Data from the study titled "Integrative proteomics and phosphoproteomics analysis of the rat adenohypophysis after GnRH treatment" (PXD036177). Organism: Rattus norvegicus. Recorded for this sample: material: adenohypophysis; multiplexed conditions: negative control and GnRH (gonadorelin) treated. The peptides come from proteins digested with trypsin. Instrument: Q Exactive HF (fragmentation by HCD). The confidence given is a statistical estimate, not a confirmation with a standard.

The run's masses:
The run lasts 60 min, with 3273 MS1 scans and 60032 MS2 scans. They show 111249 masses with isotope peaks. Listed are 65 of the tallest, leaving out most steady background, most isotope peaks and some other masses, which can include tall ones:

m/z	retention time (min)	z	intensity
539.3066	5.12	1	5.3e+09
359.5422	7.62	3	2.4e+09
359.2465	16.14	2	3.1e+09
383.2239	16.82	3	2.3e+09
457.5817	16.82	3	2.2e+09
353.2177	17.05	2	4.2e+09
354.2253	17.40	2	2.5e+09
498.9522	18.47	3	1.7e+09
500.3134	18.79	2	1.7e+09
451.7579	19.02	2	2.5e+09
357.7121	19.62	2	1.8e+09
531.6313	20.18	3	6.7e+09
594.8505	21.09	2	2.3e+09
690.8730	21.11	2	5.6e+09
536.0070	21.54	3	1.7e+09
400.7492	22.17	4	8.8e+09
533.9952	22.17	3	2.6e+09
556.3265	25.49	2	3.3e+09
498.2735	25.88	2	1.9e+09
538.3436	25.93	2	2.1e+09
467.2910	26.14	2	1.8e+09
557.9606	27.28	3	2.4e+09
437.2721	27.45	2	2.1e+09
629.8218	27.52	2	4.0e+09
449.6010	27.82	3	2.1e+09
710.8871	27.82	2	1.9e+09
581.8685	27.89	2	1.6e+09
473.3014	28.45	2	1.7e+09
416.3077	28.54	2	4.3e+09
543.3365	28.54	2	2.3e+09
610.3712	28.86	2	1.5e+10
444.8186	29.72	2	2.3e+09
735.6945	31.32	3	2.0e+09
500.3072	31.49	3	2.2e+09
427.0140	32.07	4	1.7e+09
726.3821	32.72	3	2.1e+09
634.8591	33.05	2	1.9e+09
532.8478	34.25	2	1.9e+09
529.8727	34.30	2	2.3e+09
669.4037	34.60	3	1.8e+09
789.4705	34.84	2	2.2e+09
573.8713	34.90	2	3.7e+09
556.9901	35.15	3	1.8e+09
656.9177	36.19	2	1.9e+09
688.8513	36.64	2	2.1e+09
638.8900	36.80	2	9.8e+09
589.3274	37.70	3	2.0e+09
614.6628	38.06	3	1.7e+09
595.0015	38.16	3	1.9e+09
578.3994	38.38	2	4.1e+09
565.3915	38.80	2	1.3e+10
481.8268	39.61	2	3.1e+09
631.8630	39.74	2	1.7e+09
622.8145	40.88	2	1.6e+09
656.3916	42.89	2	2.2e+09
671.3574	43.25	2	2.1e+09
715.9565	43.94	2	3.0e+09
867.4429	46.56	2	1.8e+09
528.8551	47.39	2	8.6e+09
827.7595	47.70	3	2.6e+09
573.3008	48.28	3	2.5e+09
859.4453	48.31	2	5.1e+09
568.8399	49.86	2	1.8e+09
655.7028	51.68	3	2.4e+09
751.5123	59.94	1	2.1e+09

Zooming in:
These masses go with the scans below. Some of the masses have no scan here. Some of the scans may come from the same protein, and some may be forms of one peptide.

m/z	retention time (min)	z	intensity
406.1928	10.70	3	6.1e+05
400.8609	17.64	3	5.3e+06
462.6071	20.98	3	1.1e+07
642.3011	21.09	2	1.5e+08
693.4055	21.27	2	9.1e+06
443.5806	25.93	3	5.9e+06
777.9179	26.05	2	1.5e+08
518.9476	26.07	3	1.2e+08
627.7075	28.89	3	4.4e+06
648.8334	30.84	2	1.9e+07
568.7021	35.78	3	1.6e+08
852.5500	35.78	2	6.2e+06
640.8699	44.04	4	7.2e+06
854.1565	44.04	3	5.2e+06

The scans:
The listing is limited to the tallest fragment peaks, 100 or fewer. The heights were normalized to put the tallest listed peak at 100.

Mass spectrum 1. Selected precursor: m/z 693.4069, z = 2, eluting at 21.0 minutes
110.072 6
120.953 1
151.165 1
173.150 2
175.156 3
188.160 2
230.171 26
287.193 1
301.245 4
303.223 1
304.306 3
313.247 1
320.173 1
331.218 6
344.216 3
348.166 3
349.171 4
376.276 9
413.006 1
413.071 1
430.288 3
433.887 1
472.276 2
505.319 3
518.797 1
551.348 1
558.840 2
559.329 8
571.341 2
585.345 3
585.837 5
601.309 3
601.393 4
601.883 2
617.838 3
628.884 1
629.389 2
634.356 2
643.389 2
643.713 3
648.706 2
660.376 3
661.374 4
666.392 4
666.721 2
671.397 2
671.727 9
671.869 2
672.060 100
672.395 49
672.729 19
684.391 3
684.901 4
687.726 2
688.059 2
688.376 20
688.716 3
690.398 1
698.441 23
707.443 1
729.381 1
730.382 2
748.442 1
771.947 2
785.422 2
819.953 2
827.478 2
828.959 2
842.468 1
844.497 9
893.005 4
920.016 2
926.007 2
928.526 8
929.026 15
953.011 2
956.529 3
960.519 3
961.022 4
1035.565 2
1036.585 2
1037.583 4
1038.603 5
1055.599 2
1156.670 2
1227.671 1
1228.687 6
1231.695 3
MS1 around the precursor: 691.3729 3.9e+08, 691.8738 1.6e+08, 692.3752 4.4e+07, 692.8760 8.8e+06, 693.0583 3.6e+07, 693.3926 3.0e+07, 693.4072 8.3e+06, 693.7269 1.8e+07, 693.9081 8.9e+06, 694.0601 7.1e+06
Leading candidate: (tmt)-TVEEPPQK(tmt)
Estimated confidence: 99%
From: 17S U2 SnRNP complex component HTATSF1 (Htatsf1, A6KSQ2)
Assigned peaks:
mz,ion
230.171,tag ion
303.223,a1
331.218,b1
376.276,y1
430.288,b2
559.329,b3
601.393,y3
660.376,a4
684.391,p-H2O^2
684.901,p-NH3^2
688.376,b4
698.441,y4
785.422,b5
827.478,y5
956.529,y6
1037.583,y7-H2O
1055.599,y7

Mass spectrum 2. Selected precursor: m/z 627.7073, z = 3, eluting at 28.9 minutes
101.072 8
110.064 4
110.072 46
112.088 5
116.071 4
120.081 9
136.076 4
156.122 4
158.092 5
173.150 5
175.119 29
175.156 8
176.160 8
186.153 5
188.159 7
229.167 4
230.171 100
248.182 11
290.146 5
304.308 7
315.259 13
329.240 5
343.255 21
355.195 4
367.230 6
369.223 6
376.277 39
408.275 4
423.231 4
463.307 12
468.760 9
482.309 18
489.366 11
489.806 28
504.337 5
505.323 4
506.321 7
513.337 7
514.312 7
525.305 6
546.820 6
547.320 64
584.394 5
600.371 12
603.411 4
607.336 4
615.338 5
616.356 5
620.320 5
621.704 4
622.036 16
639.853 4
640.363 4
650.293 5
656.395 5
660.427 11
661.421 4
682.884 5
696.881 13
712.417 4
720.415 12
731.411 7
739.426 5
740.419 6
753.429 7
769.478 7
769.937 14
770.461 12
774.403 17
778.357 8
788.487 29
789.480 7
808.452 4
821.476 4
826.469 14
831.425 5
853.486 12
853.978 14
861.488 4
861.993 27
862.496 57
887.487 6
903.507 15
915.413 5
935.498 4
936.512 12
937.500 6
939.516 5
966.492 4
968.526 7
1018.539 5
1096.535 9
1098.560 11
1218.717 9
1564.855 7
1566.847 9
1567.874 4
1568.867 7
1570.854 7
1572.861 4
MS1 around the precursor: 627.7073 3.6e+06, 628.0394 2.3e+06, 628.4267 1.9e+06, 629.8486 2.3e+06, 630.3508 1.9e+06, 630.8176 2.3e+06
Leading candidate: (tmt)-LYK(tmt)DDQGNLK(tmt)
Estimated confidence: 99%
From: 17S U2 SnRNP complex component HTATSF1 (Htatsf1, A6KSQ2)
Assigned peaks:
mz,ion
101.072,immonium Q
136.076,immonium Y
230.171,tag ion
315.259,a1
343.255,b1
376.277,y1
489.366,y2
489.806,b4^2
506.321,b2
547.320,b5^2
603.411,y3
621.704,p-H2O^3
622.036,p-NH3^3
639.853,b7^2
660.427,y4
696.881,b8^2
753.429,b9^2
769.937,y9^2
788.487,y5
903.507,y6
1018.539,y7
Likely co-fragmented peptide: (tmt)-GPENLLDHQMNTER/3 at m/z 628.32, with y1 175.119, y5 650.293, b5 740.419, y6 778.357, y7 915.413, b7 968.526

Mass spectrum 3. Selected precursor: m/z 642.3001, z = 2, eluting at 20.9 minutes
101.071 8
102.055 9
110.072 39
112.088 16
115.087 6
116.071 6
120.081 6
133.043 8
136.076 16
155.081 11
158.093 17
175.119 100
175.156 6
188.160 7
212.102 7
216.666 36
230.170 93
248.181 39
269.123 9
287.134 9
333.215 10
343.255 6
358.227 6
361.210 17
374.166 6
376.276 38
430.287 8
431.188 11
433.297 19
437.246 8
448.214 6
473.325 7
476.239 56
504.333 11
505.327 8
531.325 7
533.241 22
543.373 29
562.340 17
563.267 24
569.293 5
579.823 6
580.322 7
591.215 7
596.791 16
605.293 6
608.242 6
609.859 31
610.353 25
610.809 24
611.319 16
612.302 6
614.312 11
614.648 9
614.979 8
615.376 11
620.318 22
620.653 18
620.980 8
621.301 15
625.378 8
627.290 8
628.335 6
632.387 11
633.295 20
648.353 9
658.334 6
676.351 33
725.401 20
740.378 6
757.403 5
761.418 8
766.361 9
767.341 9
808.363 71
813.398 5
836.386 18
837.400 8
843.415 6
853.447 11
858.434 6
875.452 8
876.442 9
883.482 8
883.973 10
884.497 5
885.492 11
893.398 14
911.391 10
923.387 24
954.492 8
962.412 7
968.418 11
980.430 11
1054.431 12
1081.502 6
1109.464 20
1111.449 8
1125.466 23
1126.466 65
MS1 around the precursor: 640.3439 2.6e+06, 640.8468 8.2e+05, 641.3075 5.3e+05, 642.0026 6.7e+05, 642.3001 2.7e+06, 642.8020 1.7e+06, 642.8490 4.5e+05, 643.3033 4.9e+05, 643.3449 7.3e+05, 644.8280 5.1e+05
Leading candidate: (tmt)-MDSIC(cam)GSER
Estimated confidence: 99%
From: 17S U2 SnRNP complex component HTATSF1 (Htatsf1, A6KSQ2)
Assigned peaks:
mz,ion
102.055,immonium E
112.088,immonium R-NH3
133.043,immonium C(cam)
158.093,y1-NH3
175.119,y1
230.170,tag ion
287.134,y2-NH3
333.215,a1
361.210,b1
374.166,y3-NH3
431.188,y4-NH3
448.214,y4
476.239,b2
563.267,b3
591.215,y5-NH3
608.242,y5
633.295,p-H2O^2
648.353,a4
658.334,b4-H2O
676.351,b4
808.363,y7
836.386,b5
893.398,b6
923.387,y8
962.412,b7-H2O
980.430,b7
1109.464,b8

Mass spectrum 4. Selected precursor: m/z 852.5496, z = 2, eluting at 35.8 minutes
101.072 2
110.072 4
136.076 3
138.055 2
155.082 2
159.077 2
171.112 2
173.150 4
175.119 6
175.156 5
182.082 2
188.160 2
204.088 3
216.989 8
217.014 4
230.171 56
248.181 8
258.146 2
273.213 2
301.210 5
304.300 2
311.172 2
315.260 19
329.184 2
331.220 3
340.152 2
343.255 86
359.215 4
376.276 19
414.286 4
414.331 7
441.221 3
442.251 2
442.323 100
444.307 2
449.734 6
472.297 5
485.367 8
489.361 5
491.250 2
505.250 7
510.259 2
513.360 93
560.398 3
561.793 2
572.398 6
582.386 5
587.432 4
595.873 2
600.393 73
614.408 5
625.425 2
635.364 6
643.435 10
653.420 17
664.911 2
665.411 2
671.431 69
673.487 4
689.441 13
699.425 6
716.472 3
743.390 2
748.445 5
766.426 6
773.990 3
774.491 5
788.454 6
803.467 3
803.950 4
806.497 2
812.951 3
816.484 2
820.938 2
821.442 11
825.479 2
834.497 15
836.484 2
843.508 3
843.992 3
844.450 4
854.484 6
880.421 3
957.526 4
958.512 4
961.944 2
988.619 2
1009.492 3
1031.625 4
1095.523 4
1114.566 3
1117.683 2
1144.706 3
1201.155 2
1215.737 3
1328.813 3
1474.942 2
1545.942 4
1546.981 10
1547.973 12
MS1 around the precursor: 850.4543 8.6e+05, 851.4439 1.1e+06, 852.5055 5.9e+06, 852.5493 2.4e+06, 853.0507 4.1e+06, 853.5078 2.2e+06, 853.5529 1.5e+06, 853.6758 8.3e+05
Leading candidate: (tmt)-K(tmt)ESVELALK(tmt)
Estimated confidence: 90%
From: 17S U2 SnRNP complex component HTATSF1 (Htatsf1, A6KSQ2)
Assigned peaks:
mz,ion
230.171,tag ion
376.276,y1
489.361,y2
560.398,y3
587.432,b1
664.911,b8^2
665.411,b8^2 M+1
673.487,y4
716.472,b2
988.619,y7
1031.625,b5
1117.683,y8
1144.706,b6
1215.737,b7
1328.813,b8

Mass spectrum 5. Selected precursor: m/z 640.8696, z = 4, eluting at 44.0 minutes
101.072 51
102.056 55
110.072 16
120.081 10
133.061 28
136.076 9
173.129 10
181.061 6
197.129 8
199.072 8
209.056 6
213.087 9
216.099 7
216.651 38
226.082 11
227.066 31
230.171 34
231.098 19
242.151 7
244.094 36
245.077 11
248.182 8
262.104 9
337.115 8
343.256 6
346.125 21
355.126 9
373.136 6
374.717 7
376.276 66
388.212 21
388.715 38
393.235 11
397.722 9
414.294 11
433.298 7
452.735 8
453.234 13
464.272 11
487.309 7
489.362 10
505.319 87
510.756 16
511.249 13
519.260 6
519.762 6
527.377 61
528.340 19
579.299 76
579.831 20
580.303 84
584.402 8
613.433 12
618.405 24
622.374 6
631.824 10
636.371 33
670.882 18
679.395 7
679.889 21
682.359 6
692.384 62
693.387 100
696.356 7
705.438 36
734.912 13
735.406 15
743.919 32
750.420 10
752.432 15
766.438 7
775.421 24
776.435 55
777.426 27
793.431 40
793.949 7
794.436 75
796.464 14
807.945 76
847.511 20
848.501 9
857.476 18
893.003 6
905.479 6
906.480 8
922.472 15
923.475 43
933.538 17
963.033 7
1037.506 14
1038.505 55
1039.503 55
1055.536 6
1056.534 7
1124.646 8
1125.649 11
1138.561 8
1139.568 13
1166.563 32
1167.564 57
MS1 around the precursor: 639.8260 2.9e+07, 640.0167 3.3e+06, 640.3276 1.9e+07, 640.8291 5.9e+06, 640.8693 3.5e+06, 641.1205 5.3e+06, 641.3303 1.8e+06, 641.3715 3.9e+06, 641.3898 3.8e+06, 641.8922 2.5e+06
Leading candidate: (tmt)-LIQPDHPQISQQVAASLEK(tmt)
Estimated confidence: 99%
From: Probable E3 ubiquitin-protein ligase HERC4 (Herc4, Q5PQN1)
Assigned peaks:
mz,ion
101.072,immonium Q
102.056,immonium E
110.072,immonium H
230.171,tag ion
242.151,internal VAA
343.256,b1
376.276,y1
487.309,y2-H2O
505.319,y2
579.831,b8^2
584.402,b3
618.405,y3
636.371,b9^2
670.882,b10-H2O^2
679.889,b10^2
682.359,internal PQISQQ
705.438,y4
734.912,b11-H2O^2
735.406,b11-NH3^2
743.919,b11^2
807.945,b12^2
847.511,y6
857.476,b13^2
893.003,b14^2
933.538,b6
963.033,b16-H2O^2

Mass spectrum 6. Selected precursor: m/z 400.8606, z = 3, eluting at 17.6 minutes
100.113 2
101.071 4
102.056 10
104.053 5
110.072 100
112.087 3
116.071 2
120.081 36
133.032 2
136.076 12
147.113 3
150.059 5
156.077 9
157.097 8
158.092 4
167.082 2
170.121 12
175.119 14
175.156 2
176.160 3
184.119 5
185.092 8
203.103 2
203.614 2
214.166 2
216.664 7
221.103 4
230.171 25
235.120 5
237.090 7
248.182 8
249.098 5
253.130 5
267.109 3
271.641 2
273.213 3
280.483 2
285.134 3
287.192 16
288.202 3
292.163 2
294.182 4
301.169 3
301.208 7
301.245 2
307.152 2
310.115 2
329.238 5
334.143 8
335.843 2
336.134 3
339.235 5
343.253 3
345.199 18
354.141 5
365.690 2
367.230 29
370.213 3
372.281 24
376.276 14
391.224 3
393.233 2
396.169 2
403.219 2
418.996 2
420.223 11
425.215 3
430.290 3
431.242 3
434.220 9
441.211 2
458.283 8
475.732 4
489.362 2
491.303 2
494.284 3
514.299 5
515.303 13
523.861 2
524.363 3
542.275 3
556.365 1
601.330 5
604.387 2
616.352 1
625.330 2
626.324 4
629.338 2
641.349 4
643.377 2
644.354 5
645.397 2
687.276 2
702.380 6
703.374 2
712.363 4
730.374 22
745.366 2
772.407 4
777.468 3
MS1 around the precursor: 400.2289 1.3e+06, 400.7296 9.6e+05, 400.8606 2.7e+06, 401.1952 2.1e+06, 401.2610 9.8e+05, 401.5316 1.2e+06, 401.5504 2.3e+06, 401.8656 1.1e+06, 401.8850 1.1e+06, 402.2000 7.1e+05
Leading candidate: (tmt)-HFSEHPSM
Estimated confidence: 99%
From: 17S U2 SnRNP complex component HTATSF1 (Htatsf1, A6KSQ2)
Assigned peaks:
mz,ion
102.056,immonium E
104.053,immonium M
110.072,immonium H
120.081,immonium F
150.059,y1
184.119,b1^2
230.171,tag ion
237.090,y2
292.163,b3-H2O^2
301.169,b3^2
334.143,y3
339.235,a1
354.141,internal SEH
365.690,b4^2
367.230,b1
425.215,b5-H2O^2
434.220,b5^2
514.299,b2
601.330,b3
687.276,y6
702.380,a4
712.363,b4-H2O
730.374,b4

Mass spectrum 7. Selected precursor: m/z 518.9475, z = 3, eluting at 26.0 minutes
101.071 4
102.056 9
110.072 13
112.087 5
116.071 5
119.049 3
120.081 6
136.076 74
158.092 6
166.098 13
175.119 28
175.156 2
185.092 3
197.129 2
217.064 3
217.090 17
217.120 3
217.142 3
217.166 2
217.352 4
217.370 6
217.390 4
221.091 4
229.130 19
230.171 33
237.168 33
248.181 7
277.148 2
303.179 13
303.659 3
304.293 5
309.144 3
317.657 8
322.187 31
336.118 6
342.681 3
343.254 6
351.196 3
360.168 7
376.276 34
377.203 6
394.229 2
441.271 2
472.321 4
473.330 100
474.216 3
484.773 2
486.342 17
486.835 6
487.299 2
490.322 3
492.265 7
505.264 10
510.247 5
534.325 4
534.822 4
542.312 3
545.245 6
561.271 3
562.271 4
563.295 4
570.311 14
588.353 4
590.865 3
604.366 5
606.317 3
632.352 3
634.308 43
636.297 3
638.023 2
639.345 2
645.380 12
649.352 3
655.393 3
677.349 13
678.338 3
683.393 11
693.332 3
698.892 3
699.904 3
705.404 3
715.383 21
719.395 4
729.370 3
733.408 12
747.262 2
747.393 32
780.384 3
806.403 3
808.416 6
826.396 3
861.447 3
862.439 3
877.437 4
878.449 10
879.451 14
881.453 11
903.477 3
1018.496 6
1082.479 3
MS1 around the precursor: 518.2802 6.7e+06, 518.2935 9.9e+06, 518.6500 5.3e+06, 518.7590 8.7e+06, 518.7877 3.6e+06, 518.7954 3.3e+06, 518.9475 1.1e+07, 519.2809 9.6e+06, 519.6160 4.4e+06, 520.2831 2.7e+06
Leading candidate: (tmt)-M(ox)QELYGDPK(tmt)
Estimated confidence: 99%
From: 17S U2 SnRNP complex component HTATSF1 (Htatsf1, A6KSQ2)
Assigned peaks:
mz,ion
101.071,immonium Q
102.056,immonium E
136.076,immonium Y
230.171,tag ion
237.168,y2^2
336.118,internal YGD
376.276,y1
377.203,b1
473.330,y2
505.264,b2
570.311,b3-CH4SO
588.353,y3
606.317,a3
634.308,b3
645.380,y4
683.393,b4-CH4SO
719.395,a4
747.393,b4
903.477,b6-CH4SO

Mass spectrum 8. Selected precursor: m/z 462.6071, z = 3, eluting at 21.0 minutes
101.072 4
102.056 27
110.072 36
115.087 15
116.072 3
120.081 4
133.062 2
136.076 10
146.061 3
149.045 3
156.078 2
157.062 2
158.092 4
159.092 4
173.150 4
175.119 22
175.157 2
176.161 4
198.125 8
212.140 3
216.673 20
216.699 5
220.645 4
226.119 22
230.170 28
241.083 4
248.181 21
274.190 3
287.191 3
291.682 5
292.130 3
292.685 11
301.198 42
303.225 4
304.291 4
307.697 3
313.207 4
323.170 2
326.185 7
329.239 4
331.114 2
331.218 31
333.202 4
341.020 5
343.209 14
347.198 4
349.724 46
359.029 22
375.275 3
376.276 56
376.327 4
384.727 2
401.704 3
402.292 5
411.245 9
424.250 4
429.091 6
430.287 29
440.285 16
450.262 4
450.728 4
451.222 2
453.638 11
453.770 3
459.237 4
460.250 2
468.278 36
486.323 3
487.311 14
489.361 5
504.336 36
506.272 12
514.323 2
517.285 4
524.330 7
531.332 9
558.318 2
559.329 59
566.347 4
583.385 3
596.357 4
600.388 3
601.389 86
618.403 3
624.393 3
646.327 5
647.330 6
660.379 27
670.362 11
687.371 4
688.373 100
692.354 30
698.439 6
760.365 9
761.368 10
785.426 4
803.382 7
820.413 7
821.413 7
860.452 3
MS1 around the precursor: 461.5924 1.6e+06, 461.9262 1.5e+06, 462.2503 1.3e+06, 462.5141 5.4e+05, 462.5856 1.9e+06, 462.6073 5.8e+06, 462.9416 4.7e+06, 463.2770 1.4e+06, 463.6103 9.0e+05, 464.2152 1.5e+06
Same neutral mass as scan 1, at another charge and at about the same time. Shared peaks include that scan's b1, b2, b3, b4, b5, y1, y3 and y4.
Leading candidate: (tmt)-TVEEPPQK(tmt)
Estimated confidence: 99%
From: 17S U2 SnRNP complex component HTATSF1 (Htatsf1, A6KSQ2)
Assigned peaks:
mz,ion
101.072,immonium Q
102.056,immonium E
198.125,internal PQ-CO
226.119,internal PQ
230.170,tag ion
292.685,y3-NH3^2
301.198,y3^2
303.225,a1
323.170,internal PPQ
331.218,b1
349.724,y4^2
376.276,y1
402.292,a2
430.287,b2
486.323,y2-H2O
487.311,y2-NH3
504.336,y2
531.332,a3
559.329,b3
601.389,y3
660.379,a4
670.362,b4-H2O
688.373,b4
698.439,y4
785.426,b5

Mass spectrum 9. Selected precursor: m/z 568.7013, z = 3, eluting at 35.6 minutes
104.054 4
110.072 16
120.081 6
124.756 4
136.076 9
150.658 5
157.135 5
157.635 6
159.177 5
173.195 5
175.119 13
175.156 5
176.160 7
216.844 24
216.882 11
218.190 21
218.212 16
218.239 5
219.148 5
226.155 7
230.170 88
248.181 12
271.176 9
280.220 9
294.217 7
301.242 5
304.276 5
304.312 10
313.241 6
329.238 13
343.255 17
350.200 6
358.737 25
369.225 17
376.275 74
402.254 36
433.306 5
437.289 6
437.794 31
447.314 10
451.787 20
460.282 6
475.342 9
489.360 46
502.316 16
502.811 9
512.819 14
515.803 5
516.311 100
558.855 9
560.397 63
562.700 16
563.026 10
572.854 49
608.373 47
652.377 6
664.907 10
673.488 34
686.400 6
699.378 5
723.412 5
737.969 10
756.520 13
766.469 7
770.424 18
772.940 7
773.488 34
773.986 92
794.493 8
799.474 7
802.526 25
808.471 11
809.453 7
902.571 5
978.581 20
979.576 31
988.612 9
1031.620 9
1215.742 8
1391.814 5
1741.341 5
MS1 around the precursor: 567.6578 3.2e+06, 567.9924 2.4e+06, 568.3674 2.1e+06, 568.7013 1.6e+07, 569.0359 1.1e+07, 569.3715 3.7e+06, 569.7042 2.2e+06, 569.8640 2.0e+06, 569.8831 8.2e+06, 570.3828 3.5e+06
The same neutral mass as scan 4, at another charge and at about the same time. Shared peaks include scan 4's b5, b7, b8^2, y1, y2, y3, y4 and y7.
Leading candidate: (tmt)-K(tmt)ESVELALK(tmt)
Estimated confidence: 99%
From: 17S U2 SnRNP complex component HTATSF1 (Htatsf1, A6KSQ2)
Assigned peaks:
mz,ion
230.170,tag ion
294.217,b1^2
358.737,b2^2
376.275,y1
402.254,b3^2
451.787,b4^2
489.360,y2
516.311,b5^2
560.397,y3
562.700,p-H2O^3
563.026,p-NH3^3
572.854,b6^2
608.373,b7^2
664.907,b8^2
673.488,y4
802.526,y5
902.571,b4
988.612,y7
1031.620,b5
1215.742,b7

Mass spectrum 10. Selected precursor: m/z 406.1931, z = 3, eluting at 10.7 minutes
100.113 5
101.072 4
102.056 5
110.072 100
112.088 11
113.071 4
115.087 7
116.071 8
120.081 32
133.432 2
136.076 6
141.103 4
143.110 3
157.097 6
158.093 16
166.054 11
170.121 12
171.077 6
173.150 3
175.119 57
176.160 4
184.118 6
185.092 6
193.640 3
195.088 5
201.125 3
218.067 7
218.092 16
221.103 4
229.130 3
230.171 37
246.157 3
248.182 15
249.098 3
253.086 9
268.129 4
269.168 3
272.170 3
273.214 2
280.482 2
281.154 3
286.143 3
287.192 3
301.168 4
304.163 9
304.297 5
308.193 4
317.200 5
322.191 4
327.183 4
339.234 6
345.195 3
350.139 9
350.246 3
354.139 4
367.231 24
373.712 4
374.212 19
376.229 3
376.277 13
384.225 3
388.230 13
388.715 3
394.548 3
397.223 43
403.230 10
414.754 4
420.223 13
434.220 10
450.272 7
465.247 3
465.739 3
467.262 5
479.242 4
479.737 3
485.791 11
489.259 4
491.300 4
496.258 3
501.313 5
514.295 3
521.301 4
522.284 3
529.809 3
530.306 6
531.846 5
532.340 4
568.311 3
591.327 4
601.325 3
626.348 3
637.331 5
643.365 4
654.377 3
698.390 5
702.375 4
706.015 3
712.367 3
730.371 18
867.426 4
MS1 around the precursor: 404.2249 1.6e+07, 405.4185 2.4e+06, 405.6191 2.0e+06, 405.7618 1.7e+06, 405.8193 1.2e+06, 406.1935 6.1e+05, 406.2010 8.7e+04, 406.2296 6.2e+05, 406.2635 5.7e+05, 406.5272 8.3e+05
Relative to scan 6, this peptide measures about 16.00 Da heavier. Recurring here: that scan's b1, b1^2, b2, b3, b3^2, b4 and b5^2. Shifted by that mass: that scan's y1 to 166.054, y2 to 253.086, y3 to 350.139.
Leading candidate: (tmt)-HFSEHPSM(ox)
Estimated confidence: 99%
From: 17S U2 SnRNP complex component HTATSF1 (Htatsf1, A6KSQ2)
Assigned peaks:
mz,ion
102.056,immonium E
110.072,immonium H
120.081,immonium F
166.054,y1
184.118,b1^2
230.171,tag ion
253.086,y2
301.168,b3^2
339.234,a1
350.139,y3
354.139,internal SEH
367.231,b1
434.220,b5^2
514.295,b2
601.325,b3
702.375,a4
712.367,b4-H2O
730.371,b4
867.426,b5

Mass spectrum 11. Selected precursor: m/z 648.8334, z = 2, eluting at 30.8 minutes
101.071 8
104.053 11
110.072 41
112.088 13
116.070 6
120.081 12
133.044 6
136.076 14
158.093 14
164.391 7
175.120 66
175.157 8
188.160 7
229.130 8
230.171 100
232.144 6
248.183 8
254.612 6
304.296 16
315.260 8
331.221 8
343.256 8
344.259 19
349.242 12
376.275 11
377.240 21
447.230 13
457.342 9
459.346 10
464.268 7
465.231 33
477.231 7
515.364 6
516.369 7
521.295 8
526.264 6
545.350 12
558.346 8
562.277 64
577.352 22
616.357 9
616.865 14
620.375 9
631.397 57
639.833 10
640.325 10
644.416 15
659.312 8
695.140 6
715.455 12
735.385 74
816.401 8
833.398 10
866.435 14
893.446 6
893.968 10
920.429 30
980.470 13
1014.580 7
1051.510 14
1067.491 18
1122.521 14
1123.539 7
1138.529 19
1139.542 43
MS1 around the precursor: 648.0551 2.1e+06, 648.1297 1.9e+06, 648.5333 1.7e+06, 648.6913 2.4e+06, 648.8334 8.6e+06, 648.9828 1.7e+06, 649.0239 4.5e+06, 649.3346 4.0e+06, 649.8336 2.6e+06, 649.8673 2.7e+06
Leading candidate: (tmt)-FSGVDMNAAR
Estimated confidence: 99%
From: Probable E3 ubiquitin-protein ligase HERC4 (Herc4, Q5PQN1)
Assigned peaks:
mz,ion
104.053,immonium M
112.088,immonium R-NH3
120.081,immonium F
158.093,y1-NH3
175.120,y1
229.130,y2-NH3
230.171,tag ion
349.242,a1
377.240,b1
464.268,b2
521.295,b3
562.277,y5
639.833,p-H2O^2
640.325,p-NH3^2
735.385,b5
833.398,y8
866.435,b6
920.429,y9
980.470,b7
1051.510,b8

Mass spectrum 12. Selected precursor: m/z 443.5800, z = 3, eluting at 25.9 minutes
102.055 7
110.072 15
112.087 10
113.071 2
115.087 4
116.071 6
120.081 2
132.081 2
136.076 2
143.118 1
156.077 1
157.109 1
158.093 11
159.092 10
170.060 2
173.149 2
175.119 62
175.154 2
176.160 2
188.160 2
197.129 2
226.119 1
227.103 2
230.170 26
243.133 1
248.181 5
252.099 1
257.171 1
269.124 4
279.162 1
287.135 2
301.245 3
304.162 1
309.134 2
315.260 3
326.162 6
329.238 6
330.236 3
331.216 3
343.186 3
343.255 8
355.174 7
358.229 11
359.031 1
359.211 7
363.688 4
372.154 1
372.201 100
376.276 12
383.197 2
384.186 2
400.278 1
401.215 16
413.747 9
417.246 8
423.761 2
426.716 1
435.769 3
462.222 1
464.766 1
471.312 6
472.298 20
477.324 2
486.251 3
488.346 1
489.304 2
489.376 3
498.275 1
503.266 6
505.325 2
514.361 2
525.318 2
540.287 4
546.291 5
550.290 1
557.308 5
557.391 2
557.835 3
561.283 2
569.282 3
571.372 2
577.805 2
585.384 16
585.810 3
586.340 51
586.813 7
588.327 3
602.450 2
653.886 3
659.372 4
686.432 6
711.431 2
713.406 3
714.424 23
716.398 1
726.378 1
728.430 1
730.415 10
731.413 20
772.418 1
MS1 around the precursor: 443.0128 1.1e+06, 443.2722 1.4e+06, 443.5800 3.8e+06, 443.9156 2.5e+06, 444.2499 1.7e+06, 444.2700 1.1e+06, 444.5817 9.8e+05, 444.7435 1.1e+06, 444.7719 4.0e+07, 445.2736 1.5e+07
Leading candidate: (tmt)-QLDWRPER
Estimated confidence: 99%
From: 17S U2 SnRNP complex component HTATSF1 (Htatsf1, A6KSQ2)
Assigned peaks:
mz,ion
102.055,immonium E
112.087,immonium R-NH3
157.109,y1-H2O
158.093,y1-NH3
159.092,immonium W
175.119,y1
227.103,internal PE
230.170,tag ion
279.162,y4^2
287.135,y2-NH3
304.162,y2
330.236,a1
343.186,internal WR
358.229,b1
363.688,y5-NH3^2
372.201,y5^2
384.186,y3-NH3
401.215,y3
464.766,b5^2
471.312,b2
540.287,y4-NH3
569.282,internal WRPE
586.340,b3
772.418,b4

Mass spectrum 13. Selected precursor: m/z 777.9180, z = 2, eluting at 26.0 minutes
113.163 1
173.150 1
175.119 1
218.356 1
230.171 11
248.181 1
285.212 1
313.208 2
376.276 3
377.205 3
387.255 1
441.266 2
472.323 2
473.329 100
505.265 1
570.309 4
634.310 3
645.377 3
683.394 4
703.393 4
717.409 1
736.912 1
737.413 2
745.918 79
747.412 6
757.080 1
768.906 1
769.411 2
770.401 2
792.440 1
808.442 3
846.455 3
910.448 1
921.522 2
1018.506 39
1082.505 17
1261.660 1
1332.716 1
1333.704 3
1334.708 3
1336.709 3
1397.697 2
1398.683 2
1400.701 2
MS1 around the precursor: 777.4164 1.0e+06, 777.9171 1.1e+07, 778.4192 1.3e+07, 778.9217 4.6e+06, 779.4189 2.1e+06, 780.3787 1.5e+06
The same neutral mass as scan 7, in a different charge state and at about the same time. Shared peaks include that scan's b1, b2, b3, y1, y2 and y4.
Leading candidate: (tmt)-M(ox)QELYGDPK(tmt)
Estimated confidence: 99%
From: 17S U2 SnRNP complex component HTATSF1 (Htatsf1, A6KSQ2)
Assigned peaks:
mz,ion
230.171,tag ion
376.276,y1
377.205,b1
441.266,b2-CH4SO
473.329,y2
505.265,b2
570.309,b3-CH4SO
634.310,b3
645.377,y4
683.394,b4-CH4SO
745.918,p-CH4SO^2
768.906,p-H2O^2
769.411,p-H2O^2 M+1
808.442,y5
846.455,b5-CH4SO
910.448,b5
921.522,y6
1018.506,b7-CH4SO
1082.505,b7

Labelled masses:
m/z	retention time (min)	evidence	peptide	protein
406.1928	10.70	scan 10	(tmt)-HFSEHPSM(ox)	Htatsf1
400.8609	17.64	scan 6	(tmt)-HFSEHPSM	Htatsf1
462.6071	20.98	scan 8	(tmt)-TVEEPPQK(tmt)	Htatsf1
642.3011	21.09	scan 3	(tmt)-MDSIC(cam)GSER	Htatsf1
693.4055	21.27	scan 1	(tmt)-TVEEPPQK(tmt)	Htatsf1
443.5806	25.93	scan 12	(tmt)-QLDWRPER	Htatsf1
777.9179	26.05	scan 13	(tmt)-M(ox)QELYGDPK(tmt)	Htatsf1
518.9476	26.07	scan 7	(tmt)-M(ox)QELYGDPK(tmt)	Htatsf1
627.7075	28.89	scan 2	(tmt)-LYK(tmt)DDQGNLK(tmt)	Htatsf1
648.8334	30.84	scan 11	(tmt)-FSGVDMNAAR	Herc4
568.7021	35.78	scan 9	(tmt)-K(tmt)ESVELALK(tmt)	Htatsf1
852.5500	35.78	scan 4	(tmt)-K(tmt)ESVELALK(tmt)	Htatsf1
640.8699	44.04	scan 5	(tmt)-LIQPDHPQISQQVAASLEK(tmt)	Herc4
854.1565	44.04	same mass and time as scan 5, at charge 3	(tmt)-LIQPDHPQISQQVAASLEK(tmt)	Herc4

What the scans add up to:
- Scans 1, 2, 3, 4, 6, 7, 8, 9, 10, 12 and 13: 7 peptides of 17S U2 SnRNP complex component HTATSF1 (Htatsf1, A6KSQ2). These scans cover residues 18-26, 96-103, 172-181, 191-199, 246-253, 385-393 and 401-408 of its 776 residues.
- Scans 5 and 11: 2 peptides of Probable E3 ubiquitin-protein ligase HERC4 (Herc4, Q5PQN1). These scans cover residues 455-464 and 470-488 of its 1057 residues.